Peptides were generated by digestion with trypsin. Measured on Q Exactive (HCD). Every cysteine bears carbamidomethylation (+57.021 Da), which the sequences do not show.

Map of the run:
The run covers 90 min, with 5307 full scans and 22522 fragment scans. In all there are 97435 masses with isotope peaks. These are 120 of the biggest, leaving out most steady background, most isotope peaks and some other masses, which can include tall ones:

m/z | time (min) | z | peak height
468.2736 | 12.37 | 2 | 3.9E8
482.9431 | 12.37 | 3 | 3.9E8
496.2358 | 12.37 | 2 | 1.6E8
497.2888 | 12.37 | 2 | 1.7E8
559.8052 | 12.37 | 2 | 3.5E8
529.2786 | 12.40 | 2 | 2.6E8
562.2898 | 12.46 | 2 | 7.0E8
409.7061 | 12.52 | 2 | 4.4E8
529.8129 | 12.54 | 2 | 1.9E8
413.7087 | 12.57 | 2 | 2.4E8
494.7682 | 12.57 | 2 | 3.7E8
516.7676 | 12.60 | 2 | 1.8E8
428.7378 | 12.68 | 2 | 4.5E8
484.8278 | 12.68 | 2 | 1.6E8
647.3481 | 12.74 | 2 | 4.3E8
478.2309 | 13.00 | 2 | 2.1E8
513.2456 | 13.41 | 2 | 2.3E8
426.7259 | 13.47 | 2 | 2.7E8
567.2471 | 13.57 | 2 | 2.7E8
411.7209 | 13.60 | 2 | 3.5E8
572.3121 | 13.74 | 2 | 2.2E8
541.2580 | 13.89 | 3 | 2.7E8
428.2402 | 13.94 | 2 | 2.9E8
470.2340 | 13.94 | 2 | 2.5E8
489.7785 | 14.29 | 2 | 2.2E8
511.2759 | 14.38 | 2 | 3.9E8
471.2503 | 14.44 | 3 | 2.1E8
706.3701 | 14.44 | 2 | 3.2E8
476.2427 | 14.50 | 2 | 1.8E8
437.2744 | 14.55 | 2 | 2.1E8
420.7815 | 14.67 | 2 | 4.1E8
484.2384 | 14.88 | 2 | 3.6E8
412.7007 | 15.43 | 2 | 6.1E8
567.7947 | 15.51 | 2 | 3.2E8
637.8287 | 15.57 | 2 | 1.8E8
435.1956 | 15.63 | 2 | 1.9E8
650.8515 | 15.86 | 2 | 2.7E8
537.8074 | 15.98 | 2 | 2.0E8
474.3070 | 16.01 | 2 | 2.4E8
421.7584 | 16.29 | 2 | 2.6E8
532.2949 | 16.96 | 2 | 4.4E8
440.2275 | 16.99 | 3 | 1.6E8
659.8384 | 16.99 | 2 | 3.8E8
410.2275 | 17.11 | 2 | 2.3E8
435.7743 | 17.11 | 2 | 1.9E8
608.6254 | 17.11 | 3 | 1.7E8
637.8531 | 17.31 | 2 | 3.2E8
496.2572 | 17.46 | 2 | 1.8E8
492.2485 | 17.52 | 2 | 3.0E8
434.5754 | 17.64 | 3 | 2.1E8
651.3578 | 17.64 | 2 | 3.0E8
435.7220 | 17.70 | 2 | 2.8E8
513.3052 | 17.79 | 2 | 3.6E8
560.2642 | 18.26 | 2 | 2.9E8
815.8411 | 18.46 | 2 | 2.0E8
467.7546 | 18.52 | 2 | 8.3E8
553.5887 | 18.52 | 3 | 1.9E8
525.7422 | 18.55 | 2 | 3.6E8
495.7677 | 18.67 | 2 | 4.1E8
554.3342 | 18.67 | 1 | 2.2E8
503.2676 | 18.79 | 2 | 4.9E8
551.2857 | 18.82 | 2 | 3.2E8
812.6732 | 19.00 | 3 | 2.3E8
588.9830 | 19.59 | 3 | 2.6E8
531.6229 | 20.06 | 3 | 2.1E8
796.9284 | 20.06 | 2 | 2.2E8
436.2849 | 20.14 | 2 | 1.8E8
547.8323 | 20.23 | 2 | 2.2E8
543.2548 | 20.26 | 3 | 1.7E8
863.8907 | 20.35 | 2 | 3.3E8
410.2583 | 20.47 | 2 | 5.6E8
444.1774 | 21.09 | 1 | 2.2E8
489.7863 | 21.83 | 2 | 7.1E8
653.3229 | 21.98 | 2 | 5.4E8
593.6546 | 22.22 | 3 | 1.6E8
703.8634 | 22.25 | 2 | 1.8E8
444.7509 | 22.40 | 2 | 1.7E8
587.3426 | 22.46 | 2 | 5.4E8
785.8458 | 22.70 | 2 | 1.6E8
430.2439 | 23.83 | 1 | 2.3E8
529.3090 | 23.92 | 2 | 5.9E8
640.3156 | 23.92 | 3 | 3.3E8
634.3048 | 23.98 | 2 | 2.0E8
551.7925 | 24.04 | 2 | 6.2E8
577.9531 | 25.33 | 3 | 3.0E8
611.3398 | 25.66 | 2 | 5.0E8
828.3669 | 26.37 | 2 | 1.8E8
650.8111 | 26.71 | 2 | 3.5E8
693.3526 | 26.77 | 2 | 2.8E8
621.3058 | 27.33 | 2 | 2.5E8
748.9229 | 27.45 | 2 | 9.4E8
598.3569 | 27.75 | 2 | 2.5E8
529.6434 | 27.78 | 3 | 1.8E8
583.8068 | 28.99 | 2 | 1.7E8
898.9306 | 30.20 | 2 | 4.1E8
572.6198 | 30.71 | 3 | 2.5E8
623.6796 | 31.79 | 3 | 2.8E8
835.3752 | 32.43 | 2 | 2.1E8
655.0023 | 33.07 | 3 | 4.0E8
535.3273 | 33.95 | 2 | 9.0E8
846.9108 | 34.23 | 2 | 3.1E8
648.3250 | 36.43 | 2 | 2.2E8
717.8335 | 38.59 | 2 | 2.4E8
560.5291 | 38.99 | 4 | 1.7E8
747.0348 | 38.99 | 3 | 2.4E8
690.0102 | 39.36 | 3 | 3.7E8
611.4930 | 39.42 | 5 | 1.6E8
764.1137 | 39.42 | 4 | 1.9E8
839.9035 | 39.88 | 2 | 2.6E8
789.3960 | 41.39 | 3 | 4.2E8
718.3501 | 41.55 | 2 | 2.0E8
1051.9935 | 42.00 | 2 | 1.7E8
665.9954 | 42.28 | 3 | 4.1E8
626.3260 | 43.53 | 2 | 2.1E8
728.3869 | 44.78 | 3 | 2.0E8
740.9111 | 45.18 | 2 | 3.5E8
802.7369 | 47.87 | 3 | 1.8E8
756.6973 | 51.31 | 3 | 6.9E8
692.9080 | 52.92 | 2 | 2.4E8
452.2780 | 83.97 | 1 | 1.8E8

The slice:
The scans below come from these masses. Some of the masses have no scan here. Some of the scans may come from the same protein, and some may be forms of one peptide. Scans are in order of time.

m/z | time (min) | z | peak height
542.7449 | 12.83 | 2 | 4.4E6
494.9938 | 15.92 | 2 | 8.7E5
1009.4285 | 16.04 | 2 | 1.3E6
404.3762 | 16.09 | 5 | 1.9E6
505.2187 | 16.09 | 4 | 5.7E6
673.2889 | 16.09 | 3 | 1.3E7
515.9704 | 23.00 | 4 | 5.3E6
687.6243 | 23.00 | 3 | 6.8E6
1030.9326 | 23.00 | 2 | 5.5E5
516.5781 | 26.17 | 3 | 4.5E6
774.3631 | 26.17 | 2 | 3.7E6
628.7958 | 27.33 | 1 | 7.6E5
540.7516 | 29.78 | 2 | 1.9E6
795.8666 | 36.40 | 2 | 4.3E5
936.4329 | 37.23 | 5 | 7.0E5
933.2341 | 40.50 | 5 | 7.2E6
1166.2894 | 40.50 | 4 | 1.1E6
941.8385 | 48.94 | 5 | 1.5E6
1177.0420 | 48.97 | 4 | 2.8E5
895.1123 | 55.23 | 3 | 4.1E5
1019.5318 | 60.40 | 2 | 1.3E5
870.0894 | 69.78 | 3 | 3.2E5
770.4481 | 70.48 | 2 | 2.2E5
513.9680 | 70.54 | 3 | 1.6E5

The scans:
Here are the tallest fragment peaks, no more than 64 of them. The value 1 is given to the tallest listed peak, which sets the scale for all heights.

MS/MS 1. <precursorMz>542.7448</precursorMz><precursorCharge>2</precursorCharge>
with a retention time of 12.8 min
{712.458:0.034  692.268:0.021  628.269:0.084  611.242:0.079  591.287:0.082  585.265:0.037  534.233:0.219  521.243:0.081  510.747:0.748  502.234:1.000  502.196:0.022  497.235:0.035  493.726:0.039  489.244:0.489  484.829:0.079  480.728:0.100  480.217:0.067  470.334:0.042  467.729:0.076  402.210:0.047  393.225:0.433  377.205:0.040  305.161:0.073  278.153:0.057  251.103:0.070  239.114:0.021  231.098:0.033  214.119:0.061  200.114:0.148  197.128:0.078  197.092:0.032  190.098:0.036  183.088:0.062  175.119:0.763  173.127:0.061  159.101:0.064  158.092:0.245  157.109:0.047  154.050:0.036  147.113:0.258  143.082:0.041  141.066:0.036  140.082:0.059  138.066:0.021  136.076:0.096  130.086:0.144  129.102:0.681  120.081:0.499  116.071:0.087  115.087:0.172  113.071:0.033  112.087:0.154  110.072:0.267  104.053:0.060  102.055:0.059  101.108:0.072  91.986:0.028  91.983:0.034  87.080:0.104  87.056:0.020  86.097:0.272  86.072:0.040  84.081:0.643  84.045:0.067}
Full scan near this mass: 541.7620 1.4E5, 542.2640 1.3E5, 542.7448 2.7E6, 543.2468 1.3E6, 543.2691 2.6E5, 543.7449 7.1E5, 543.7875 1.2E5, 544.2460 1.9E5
Best hit: none found

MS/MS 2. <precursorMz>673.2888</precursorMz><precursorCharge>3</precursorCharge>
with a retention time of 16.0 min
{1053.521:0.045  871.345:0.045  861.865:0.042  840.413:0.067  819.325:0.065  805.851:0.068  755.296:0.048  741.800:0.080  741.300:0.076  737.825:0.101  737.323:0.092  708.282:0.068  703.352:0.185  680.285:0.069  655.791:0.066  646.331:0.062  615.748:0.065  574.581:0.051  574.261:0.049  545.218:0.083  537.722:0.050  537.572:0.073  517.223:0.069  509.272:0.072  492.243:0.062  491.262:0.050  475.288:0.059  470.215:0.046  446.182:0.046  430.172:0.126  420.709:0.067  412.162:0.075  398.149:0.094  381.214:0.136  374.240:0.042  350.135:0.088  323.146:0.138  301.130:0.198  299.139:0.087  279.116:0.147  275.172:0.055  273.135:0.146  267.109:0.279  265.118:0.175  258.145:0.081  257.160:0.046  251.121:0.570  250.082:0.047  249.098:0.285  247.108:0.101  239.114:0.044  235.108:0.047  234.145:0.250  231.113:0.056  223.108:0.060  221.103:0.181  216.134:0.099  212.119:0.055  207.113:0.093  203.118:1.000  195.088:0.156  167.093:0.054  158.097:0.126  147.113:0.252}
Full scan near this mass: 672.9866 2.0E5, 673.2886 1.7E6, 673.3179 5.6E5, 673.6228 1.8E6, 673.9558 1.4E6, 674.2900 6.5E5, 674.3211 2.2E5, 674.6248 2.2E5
Best hit: FMEHYYCFHGHQFSK
Estimated probability: 99%
Assignments: y1 (147.11), y2 (234.15), y3 (381.21), y4 (509.27), y5 (646.33), y6 (703.35), y7 (840.41), y7²⁺ (420.71), y9²⁺ (574.26), y10²⁺ (655.79), y11²⁺ (737.32), y12²⁺ (805.85), y12³⁺ (537.57), b2 (279.12), b4 (545.22), b5 (708.28), b6 (871.35), b11²⁺ (755.30), b12²⁺ (819.33), y2-H2O (216.13), y4-H2O (491.26), y4-NH3 (492.24), y13-NH3²⁺ (861.87), a2 (251.12), a4 (517.22), a5 (680.29), int. GHQ (323.15), int. MEH (398.15), int. EHY-H2O (412.16), int. EHY (430.17), int. GHQF (470.22), y11²⁺ 13C (737.83)

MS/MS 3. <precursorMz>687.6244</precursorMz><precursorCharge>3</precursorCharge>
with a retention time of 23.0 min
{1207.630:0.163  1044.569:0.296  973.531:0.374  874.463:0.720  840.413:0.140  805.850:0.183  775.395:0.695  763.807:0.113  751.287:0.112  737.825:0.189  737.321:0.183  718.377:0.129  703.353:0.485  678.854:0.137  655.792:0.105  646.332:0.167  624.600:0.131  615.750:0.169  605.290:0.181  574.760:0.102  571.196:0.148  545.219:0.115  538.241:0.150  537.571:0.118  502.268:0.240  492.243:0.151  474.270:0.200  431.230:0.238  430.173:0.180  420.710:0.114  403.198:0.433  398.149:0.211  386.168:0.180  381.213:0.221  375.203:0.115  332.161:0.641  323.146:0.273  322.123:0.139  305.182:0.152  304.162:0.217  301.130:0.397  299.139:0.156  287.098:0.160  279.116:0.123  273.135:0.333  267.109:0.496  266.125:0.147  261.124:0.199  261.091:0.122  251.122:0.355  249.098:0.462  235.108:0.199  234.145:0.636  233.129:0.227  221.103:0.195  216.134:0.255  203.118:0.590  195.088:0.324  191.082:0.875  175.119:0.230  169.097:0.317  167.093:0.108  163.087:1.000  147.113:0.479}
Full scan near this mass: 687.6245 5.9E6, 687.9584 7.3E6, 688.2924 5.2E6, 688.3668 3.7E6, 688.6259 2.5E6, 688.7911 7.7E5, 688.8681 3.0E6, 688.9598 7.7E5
Relative to scan 2, the neutral mass is about 43.01 Da heavier. Shared peaks include that scan's y5, y6, y7, y7²⁺, y10²⁺, y11²⁺, y12²⁺ and y12³⁺. Moved by the same mass: scan 2's b2 to 322.12, b5 to 751.29.
Best hit: [+43.0058]-FMEHYYCFHGHQFSK
Estimated probability: 90%
Assignments: y1 (147.11), y2 (234.15), y3 (381.21), y5 (646.33), y6 (703.35), y7 (840.41), y7²⁺ (420.71), y10²⁺ (655.79), y11²⁺ (737.32), y12²⁺ (805.85), y12³⁺ (537.57), b1 (191.08), b2 (322.12), b5 (751.29), y2-H2O (216.13), y4-NH3 (492.24), a1 (163.09), int. GHQ (323.15), int. MEH (398.15), int. EHY (430.17), y11²⁺ 13C (737.83)

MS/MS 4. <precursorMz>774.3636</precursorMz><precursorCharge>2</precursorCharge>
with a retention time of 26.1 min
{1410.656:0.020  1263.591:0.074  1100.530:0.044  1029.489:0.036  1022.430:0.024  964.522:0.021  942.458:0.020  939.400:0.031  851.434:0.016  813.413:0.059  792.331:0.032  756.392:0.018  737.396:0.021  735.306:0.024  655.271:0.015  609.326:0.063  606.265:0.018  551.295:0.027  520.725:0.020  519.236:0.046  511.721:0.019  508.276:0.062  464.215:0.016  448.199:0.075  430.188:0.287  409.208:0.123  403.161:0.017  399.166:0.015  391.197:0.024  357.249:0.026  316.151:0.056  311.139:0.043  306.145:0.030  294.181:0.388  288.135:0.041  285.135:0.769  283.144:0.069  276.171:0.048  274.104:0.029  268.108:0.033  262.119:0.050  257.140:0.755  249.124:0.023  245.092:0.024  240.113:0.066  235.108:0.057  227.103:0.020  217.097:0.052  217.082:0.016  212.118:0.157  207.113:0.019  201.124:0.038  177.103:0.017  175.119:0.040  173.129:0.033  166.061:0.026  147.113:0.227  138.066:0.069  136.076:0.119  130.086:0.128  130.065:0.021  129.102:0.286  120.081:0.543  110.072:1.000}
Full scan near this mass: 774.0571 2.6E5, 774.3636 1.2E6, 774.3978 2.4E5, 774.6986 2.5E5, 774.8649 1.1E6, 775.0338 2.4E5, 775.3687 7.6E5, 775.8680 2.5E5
Best hit: HFYASEGFTVDFK
Estimated probability: 99%
Assignments: y1 (147.11), y2 (294.18), y3 (409.21), y4 (508.28), y5 (609.33), y6 (756.39), y7 (813.41), y8 (942.46), y9 (1029.49), y10 (1100.53), y11 (1263.59), y12 (1410.66), b2 (285.14), b3 (448.20), b4 (519.24), b5 (606.27), b6 (735.31), b7 (792.33), b8 (939.40), b9²⁺ (520.73), y1-H2O (129.10), y1-NH3 (130.09), y2-H2O (276.17), y3-H2O (391.20), b3-H2O (430.19), b9-H2O (1022.43), b9-H2O²⁺ (511.72), a2 (257.14), int. TV-CO (173.13), int. TV (201.12), int. YA-CO (207.11), int. SE (217.08), int. YA (235.11), int. FT (249.12), int. SEG (274.10), int. FY-CO (283.14), int. GFT-H2O (288.14), int. GFT (306.15), int. FY (311.14), int. TVD (316.15), imm. H (110.07), imm. F (120.08), imm. Y (136.08)
Looks chimeric with: FNADSDSSHHFILNSVGFATR/3 at m/z 774.70, with y1 (175.12), b2 (262.12), y5 (551.30), y7 (737.40), y8 (851.43), y9 (964.52)

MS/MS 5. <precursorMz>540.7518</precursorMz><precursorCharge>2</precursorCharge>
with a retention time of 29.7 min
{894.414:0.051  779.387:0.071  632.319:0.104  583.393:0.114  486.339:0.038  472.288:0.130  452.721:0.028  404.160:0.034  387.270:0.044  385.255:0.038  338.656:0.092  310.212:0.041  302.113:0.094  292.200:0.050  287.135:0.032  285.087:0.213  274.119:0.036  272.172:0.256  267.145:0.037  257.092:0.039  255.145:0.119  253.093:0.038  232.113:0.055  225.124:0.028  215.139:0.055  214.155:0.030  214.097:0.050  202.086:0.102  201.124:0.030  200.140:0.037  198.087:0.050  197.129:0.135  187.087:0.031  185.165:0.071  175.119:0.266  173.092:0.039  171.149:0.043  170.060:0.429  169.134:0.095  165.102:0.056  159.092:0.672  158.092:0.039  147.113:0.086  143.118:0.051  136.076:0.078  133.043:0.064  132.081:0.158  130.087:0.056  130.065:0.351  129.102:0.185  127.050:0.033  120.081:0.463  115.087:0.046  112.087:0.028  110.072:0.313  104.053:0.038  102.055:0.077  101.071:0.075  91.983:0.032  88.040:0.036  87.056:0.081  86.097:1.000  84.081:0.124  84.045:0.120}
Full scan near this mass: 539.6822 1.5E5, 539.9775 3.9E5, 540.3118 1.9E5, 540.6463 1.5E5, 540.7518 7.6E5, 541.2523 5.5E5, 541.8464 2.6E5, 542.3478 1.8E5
Best hit: WDFCSIPR
Estimated probability: 99%
Assignments: y1 (175.12), y2 (272.17), y3 (385.26), y4 (472.29), y5 (632.32), y6 (779.39), y7 (894.41), b2 (302.11), y1-NH3 (158.09), y2-NH3 (255.15), a2 (274.12), int. SI (201.12), imm. L/I (86.10), imm. D (88.04), imm. R-NH3 (112.09), imm. F (120.08), imm. C(cam) (133.04), imm. W (159.09)

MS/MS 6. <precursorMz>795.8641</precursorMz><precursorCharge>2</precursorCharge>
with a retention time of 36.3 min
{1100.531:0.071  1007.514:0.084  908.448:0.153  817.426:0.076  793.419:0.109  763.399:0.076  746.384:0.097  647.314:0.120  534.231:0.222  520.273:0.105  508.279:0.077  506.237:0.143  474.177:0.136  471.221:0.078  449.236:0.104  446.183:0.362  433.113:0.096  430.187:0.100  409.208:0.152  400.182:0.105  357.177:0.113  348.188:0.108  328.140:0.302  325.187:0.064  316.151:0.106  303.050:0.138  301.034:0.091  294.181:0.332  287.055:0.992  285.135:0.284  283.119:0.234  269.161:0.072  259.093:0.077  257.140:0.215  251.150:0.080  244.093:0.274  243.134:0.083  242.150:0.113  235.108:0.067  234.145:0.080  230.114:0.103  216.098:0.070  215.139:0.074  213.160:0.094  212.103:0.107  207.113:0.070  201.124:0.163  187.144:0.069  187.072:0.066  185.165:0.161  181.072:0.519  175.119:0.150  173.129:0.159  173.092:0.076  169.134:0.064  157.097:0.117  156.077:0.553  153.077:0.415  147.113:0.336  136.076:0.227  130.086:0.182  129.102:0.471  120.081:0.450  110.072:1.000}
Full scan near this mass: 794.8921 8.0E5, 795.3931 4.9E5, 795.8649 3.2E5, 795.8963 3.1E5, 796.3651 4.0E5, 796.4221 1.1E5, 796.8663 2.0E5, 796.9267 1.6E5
Against scan 4, this peptide measures about 43.00 Da heavier. The peaks in common include scan 4's y1, y2, y3, y4 and y10. Shifted by that mass: scan 4's b2 to 328.14.
Best hit: [+43.0058]-HFYASEGFTVDFK
Estimated probability: 90%
Assignments: y1 (147.11), y2 (294.18), y3 (409.21), y4 (508.28), y10 (1100.53), b1 (181.07), b2 (328.14), y1-H2O (129.10), y1-NH3 (130.09), a1 (153.08), int. TVD (316.15), imm. H (110.07), imm. F (120.08), imm. Y (136.08)

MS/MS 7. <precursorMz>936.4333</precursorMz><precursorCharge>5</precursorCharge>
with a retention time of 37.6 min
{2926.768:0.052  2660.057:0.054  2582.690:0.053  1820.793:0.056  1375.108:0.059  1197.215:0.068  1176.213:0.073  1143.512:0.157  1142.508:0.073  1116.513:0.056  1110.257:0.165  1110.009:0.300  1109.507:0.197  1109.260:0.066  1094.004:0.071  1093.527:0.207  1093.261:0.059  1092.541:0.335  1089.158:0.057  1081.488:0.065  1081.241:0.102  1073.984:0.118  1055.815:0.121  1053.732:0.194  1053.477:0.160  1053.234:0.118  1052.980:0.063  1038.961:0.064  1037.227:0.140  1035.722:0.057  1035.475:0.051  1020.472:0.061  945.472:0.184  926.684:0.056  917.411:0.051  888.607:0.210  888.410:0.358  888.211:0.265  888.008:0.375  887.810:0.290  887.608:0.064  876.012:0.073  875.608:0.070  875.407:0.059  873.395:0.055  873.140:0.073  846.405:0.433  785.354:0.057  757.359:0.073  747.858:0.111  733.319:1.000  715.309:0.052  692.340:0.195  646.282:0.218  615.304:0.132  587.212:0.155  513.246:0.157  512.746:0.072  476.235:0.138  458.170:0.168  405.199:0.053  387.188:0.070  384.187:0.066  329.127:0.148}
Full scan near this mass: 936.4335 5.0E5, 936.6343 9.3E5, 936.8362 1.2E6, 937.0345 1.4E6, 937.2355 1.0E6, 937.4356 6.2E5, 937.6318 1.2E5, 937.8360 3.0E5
Best hit: IMPQASFDQLHM[+15.9949]VSETVHDVLHACCKDEPGHFVLPCAEEK
Estimated probability: 75%
Other contenders: IM[+15.9949]PQASFDQLHMVSETVHDVLHACCKDEPGHFVLPCAEEK (prob. 15%)
Assignments (top candidate): y3 (405.20), y4 (476.24), y6 (733.32), y7 (846.41), y8 (945.47), y9 (1092.54), y10²⁺ (615.30), y12²⁺ (692.34), y19²⁺ (1142.51), y38⁵⁺ (887.61), y3-H2O (387.19), y6-H2O (715.31), y13-H2O²⁺ (747.86), int. PCA (329.13), int. PQAS (384.19), int. PCAE (458.17), int. PCAEE (587.21), int. PQASFD (646.28), y38⁵⁺ 13C (887.81), y38⁵⁺ 13C2 (888.01), y38⁵⁺ 13C3 (888.21)

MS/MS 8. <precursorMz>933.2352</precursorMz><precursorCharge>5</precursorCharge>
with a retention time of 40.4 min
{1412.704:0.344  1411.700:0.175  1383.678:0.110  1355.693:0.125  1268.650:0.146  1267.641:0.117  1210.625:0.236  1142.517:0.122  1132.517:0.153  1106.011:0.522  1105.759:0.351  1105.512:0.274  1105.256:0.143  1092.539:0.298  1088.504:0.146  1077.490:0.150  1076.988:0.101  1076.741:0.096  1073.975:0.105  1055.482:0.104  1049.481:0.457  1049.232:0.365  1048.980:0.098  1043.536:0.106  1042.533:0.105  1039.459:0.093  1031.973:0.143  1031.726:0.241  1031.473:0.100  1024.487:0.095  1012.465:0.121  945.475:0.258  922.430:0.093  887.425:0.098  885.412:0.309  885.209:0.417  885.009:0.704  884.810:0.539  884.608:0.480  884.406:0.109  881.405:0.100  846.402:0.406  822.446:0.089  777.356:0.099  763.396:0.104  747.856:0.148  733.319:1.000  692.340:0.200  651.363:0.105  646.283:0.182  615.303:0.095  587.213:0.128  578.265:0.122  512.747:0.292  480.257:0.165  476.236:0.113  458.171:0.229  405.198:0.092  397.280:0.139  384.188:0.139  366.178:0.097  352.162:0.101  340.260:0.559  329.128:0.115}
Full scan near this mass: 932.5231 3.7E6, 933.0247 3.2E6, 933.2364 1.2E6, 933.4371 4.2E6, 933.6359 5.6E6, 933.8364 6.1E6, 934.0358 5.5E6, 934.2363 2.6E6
Best hit: IMPQASFDQLHMVSETVHDVLHACCKDEPGHFVLPCAEEK
Estimated probability: 90%
Assignments: y3 (405.20), y4 (476.24), y6 (733.32), y7 (846.40), y8 (945.48), y9 (1092.54), y10²⁺ (615.30), y12 (1383.68), y12²⁺ (692.34), y18²⁺ (1073.98), y27³⁺ (1055.48), y28³⁺ (1088.50), y38⁵⁺ (884.41), b26³⁺ (1012.47), y13-H2O²⁺ (747.86), int. PCA (329.13), int. VHD (352.16), int. PQAS (384.19), int. PCAE (458.17), int. PCAEE (587.21), int. PQASFD (646.28), int. PGHFVL (651.36), y38⁵⁺ 13C (884.61), y38⁵⁺ 13C2 (884.81), y38⁵⁺ 13C3 (885.01)
Looks chimeric with: LLILGSGPAGYTAAVYAAR/2 at m/z 932.52, with b3 (340.26), y4 (480.26), y8 (822.45), y10 (1042.53), y12 (1210.63), y13 (1267.64), y15 (1411.70)

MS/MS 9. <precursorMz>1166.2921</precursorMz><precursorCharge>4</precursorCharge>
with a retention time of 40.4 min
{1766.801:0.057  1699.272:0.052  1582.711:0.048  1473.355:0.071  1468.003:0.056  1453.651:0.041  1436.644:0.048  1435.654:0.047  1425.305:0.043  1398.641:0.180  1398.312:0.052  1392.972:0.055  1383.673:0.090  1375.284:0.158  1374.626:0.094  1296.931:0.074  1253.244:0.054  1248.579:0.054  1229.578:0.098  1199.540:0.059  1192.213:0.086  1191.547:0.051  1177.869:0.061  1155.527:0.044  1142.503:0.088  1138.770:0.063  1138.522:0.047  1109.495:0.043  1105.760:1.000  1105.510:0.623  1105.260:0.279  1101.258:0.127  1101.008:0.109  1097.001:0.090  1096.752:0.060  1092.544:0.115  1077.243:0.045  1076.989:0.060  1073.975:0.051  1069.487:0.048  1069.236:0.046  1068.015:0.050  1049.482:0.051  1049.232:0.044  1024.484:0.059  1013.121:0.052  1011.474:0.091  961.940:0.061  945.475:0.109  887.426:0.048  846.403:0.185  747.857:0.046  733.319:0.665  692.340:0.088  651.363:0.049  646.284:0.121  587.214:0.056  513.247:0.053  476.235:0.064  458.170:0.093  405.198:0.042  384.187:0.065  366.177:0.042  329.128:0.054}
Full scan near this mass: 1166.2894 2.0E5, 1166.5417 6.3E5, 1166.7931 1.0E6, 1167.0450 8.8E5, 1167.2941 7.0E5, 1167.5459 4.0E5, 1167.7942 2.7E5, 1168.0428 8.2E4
Same neutral mass as scan 8, at another charge and at about the same time. Shared peaks include that scan's y4, y6, y7, y8, y9, y12, y12²⁺ and y18²⁺.
Best hit: IMPQASFDQLHMVSETVHDVLHACCKDEPGHFVLPCAEEK
Estimated probability: 90%
Assignments: y3 (405.20), y4 (476.24), y6 (733.32), y7 (846.40), y8 (945.48), y9 (1092.54), y12 (1383.67), y12²⁺ (692.34), y18²⁺ (1073.98), y19²⁺ (1142.50), y21²⁺ (1248.58), y23²⁺ (1374.63), y27²⁺ (1582.71), y30³⁺ (1177.87), y36³⁺ (1398.31), y38³⁺ (1473.36), y38⁴⁺ (1105.26), y13-H2O²⁺ (747.86), int. PCA (329.13), int. PQAS (384.19), int. PCAE (458.17), int. PCAEE (587.21), int. PQASFD (646.28), int. PGHFVL (651.36), y38⁴⁺ 13C (1105.51), y38⁴⁺ 13C2 (1105.76), y36³⁺ 13C (1398.64)

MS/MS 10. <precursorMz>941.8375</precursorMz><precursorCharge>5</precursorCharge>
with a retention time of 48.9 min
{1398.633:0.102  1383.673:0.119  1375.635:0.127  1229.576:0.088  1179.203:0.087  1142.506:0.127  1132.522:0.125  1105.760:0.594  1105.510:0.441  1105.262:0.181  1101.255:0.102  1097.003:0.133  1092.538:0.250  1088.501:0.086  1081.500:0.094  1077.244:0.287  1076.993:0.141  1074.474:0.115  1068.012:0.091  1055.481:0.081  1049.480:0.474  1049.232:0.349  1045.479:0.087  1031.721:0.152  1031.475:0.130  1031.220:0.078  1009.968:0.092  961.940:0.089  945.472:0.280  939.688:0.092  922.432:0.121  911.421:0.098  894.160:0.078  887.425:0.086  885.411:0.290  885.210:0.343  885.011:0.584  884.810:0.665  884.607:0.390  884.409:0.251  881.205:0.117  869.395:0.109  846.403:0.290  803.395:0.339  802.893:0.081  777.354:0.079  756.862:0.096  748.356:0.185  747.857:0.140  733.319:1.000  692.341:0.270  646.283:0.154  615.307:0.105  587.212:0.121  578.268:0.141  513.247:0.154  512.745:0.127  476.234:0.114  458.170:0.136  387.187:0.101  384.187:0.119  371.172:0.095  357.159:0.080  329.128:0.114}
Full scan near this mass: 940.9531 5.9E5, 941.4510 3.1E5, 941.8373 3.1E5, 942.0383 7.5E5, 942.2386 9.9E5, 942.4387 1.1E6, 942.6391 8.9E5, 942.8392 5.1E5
Best hit: no reliable match

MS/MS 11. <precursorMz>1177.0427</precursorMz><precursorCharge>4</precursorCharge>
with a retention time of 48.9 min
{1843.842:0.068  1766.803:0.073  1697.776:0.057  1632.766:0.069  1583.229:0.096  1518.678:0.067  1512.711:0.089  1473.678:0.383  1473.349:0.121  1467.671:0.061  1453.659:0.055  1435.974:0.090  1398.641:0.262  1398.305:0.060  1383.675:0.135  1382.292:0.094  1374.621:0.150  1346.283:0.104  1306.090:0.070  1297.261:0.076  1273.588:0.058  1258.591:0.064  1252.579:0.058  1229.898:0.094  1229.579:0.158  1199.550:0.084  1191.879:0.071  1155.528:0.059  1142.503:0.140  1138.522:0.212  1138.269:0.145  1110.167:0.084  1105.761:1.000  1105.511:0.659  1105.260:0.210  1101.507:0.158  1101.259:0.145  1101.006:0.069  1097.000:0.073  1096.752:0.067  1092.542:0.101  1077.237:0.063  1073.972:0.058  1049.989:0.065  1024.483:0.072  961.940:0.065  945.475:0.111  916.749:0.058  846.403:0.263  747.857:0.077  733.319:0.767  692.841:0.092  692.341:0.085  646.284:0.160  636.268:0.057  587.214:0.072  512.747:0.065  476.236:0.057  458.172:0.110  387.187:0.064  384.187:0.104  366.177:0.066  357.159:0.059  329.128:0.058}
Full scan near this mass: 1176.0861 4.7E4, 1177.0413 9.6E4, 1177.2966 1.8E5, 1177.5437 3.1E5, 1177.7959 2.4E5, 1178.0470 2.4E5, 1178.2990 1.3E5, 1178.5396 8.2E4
Best hit: no reliable match

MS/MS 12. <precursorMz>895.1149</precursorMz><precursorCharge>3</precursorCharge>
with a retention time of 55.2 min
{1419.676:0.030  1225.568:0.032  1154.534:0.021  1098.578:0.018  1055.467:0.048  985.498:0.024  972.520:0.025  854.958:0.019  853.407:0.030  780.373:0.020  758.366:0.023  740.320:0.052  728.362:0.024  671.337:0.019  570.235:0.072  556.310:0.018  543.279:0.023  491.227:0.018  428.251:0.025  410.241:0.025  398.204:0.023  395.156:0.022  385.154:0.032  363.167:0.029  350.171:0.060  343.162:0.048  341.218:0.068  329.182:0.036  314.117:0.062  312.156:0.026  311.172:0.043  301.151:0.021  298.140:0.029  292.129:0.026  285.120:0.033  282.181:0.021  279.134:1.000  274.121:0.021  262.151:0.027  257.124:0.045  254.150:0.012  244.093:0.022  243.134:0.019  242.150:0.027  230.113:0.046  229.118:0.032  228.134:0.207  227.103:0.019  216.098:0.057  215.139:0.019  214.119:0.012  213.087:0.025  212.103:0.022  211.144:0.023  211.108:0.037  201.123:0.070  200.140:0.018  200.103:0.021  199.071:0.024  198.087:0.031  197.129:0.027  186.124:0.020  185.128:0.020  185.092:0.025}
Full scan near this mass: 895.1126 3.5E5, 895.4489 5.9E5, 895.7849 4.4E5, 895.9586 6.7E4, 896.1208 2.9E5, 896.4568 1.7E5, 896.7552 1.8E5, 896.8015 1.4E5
Best hit: VQLSQSLDNLQQYAQTTSQSLAPY
Estimated probability: 90%
Assignments: y2 (279.13), y3 (350.17), b2 (228.13), b3 (341.22), b4 (428.25), b5 (556.31), b9 (985.50), b10 (1098.58), b2-NH3 (211.11), b4-H2O (410.24), a2 (200.14), int. LA (185.13), int. SQ-H2O (198.09), int. AQ (200.10), int. LS (201.12), int. QT-H2O (212.10), int. SQ (216.10), int. LD (229.12), int. QT (230.11), int. QL (242.15), int. QQ (257.12), int. LAP (282.18), int. QY (292.13), int. AQT (301.15), int. QLS-H2O (311.17), int. QLS (329.18), int. LDN (343.16), int. QYA (363.17), int. QQYA (491.23)

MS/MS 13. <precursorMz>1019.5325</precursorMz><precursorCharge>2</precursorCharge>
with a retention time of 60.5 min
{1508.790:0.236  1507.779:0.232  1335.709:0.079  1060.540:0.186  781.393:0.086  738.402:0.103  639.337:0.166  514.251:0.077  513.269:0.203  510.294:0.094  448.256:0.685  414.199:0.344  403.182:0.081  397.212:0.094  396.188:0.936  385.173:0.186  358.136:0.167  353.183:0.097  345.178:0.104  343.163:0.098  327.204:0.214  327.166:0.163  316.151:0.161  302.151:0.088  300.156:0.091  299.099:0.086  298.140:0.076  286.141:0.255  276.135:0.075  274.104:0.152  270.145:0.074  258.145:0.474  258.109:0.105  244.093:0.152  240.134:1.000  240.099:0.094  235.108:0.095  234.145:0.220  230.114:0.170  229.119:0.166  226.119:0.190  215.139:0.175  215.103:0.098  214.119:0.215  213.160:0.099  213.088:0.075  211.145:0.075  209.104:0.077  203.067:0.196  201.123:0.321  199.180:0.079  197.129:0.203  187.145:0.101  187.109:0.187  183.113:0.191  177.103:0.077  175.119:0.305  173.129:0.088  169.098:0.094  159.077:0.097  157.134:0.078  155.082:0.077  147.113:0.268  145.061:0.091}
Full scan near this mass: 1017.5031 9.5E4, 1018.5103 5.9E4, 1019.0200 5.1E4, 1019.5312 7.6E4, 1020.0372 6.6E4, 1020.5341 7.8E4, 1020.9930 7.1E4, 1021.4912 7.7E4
Best hit: SDLSADINEQLIVELYSK selected as M+1
Estimated probability: 80%
Assignments: y1 (147.11), y2 (234.15), y3 (397.21), y4 (510.29), y5 (639.34), y6 (738.40), y11 (1335.71), b2 (203.07), b3 (316.15), b4 (403.18), b3-H2O (298.14), b4-H2O (385.17)

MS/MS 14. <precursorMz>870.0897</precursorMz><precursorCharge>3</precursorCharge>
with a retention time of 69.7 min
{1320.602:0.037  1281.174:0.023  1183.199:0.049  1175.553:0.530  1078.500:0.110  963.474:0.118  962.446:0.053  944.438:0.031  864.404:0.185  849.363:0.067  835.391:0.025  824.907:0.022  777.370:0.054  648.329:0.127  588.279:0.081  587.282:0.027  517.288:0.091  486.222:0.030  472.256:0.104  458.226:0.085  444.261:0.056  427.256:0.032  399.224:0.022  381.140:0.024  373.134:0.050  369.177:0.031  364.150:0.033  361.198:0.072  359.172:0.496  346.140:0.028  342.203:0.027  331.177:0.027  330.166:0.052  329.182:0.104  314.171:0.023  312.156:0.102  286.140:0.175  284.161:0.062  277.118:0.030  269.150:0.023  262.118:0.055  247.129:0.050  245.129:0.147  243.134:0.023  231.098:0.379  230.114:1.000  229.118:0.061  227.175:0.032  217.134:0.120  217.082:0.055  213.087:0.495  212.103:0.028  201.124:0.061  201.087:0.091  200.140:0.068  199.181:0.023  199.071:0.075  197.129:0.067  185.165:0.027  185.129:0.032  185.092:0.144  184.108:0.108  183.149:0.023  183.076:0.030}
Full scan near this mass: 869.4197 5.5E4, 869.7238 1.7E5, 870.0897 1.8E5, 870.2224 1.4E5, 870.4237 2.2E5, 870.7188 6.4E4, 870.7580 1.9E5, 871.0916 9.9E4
Best hit: AEDGIFTDIPFNIPDVSEMGVWR
Estimated probability: 99%
Assignments: y2 (361.20), y4 (517.29), y5 (648.33), y6 (777.37), y7 (864.40), y8 (963.47), y9 (1078.50), y10 (1175.55), y10²⁺ (588.28), b2 (201.09), b4 (373.13), b5 (486.22), b8 (849.36), b9 (962.45), b12 (1320.60), b2-H2O (183.08), b9-H2O (944.44), a5 (458.23), int. DGI (286.14), int. PDV (312.16), int. TDI (330.17), int. FTD-H2O (346.14), int. PFN (359.17), int. FTD (364.15), int. IPFN (472.26)

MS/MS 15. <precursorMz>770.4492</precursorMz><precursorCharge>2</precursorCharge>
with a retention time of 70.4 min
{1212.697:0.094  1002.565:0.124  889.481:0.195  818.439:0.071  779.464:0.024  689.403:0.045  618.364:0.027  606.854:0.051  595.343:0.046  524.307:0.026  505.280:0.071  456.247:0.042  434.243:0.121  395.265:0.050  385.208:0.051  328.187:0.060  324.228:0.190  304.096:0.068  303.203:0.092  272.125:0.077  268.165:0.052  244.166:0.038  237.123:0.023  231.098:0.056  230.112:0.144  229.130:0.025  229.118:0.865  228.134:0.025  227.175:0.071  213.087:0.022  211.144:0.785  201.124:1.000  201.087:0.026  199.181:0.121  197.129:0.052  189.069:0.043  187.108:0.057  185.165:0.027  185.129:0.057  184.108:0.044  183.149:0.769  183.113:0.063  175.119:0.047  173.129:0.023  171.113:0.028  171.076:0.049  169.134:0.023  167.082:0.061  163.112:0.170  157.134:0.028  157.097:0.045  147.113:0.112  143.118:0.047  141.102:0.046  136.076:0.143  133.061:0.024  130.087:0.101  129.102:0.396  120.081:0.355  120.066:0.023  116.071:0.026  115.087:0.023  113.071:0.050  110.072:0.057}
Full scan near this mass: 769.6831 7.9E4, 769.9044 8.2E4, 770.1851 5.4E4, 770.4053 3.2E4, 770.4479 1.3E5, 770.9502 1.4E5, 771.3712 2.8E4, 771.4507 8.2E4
Best hit: DLVPLIAEALAMGVK
Estimated probability: 99%
Assignments: y1 (147.11), y3 (303.20), y4 (434.24), y5 (505.28), y6 (618.36), y7 (689.40), y8 (818.44), y9 (889.48), y10 (1002.57), y12 (1212.70), y12²⁺ (606.85), b2 (229.12), b3 (328.19), y1-H2O (129.10), y1-NH3 (130.09), a2 (201.12), int. AEA (272.13), int. PLI (324.23), int. IAEA (385.21), int. PLIA (395.27), int. PLIAE (524.31), int. PLIAEA (595.34)

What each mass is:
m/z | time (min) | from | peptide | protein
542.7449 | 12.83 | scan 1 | unknown | -
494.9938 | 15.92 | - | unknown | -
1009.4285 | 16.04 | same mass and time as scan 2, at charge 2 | FMEHYYCFHGHQFSK | -
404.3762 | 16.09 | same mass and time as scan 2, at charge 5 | FMEHYYCFHGHQFSK | -
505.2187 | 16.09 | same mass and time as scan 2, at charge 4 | FMEHYYCFHGHQFSK | -
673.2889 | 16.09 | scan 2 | FMEHYYCFHGHQFSK | -
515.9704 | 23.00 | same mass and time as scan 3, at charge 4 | [+43.0058]-FMEHYYCFHGHQFSK | -
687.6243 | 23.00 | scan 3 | [+43.0058]-FMEHYYCFHGHQFSK | -
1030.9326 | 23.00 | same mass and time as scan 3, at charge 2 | [+43.0058]-FMEHYYCFHGHQFSK | -
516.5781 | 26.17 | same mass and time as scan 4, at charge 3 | HFYASEGFTVDFK | -
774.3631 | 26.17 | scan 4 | HFYASEGFTVDFK | -
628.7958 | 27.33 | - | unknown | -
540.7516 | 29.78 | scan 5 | WDFCSIPR | -
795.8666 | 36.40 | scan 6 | [+43.0058]-HFYASEGFTVDFK | -
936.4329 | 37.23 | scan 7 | IMPQASFDQLHM[+15.9949]VSETVHDVLHACCKDEPGHFVLPCAEEK (site uncertain) | -
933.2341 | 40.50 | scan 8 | IMPQASFDQLHMVSETVHDVLHACCKDEPGHFVLPCAEEK | -
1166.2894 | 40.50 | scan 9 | IMPQASFDQLHMVSETVHDVLHACCKDEPGHFVLPCAEEK | -
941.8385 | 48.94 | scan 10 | unknown | -
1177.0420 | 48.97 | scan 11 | unknown | -
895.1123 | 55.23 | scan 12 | VQLSQSLDNLQQYAQTTSQSLAPY | -
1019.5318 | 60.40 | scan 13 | SDLSADINEQLIVELYSK selected as M+1 (uncertain) | rpsD, if the peptide is right
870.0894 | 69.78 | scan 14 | AEDGIFTDIPFNIPDVSEMGVWR | -
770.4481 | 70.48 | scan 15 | DLVPLIAEALAMGVK | -
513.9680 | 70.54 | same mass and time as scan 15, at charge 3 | DLVPLIAEALAMGVK | -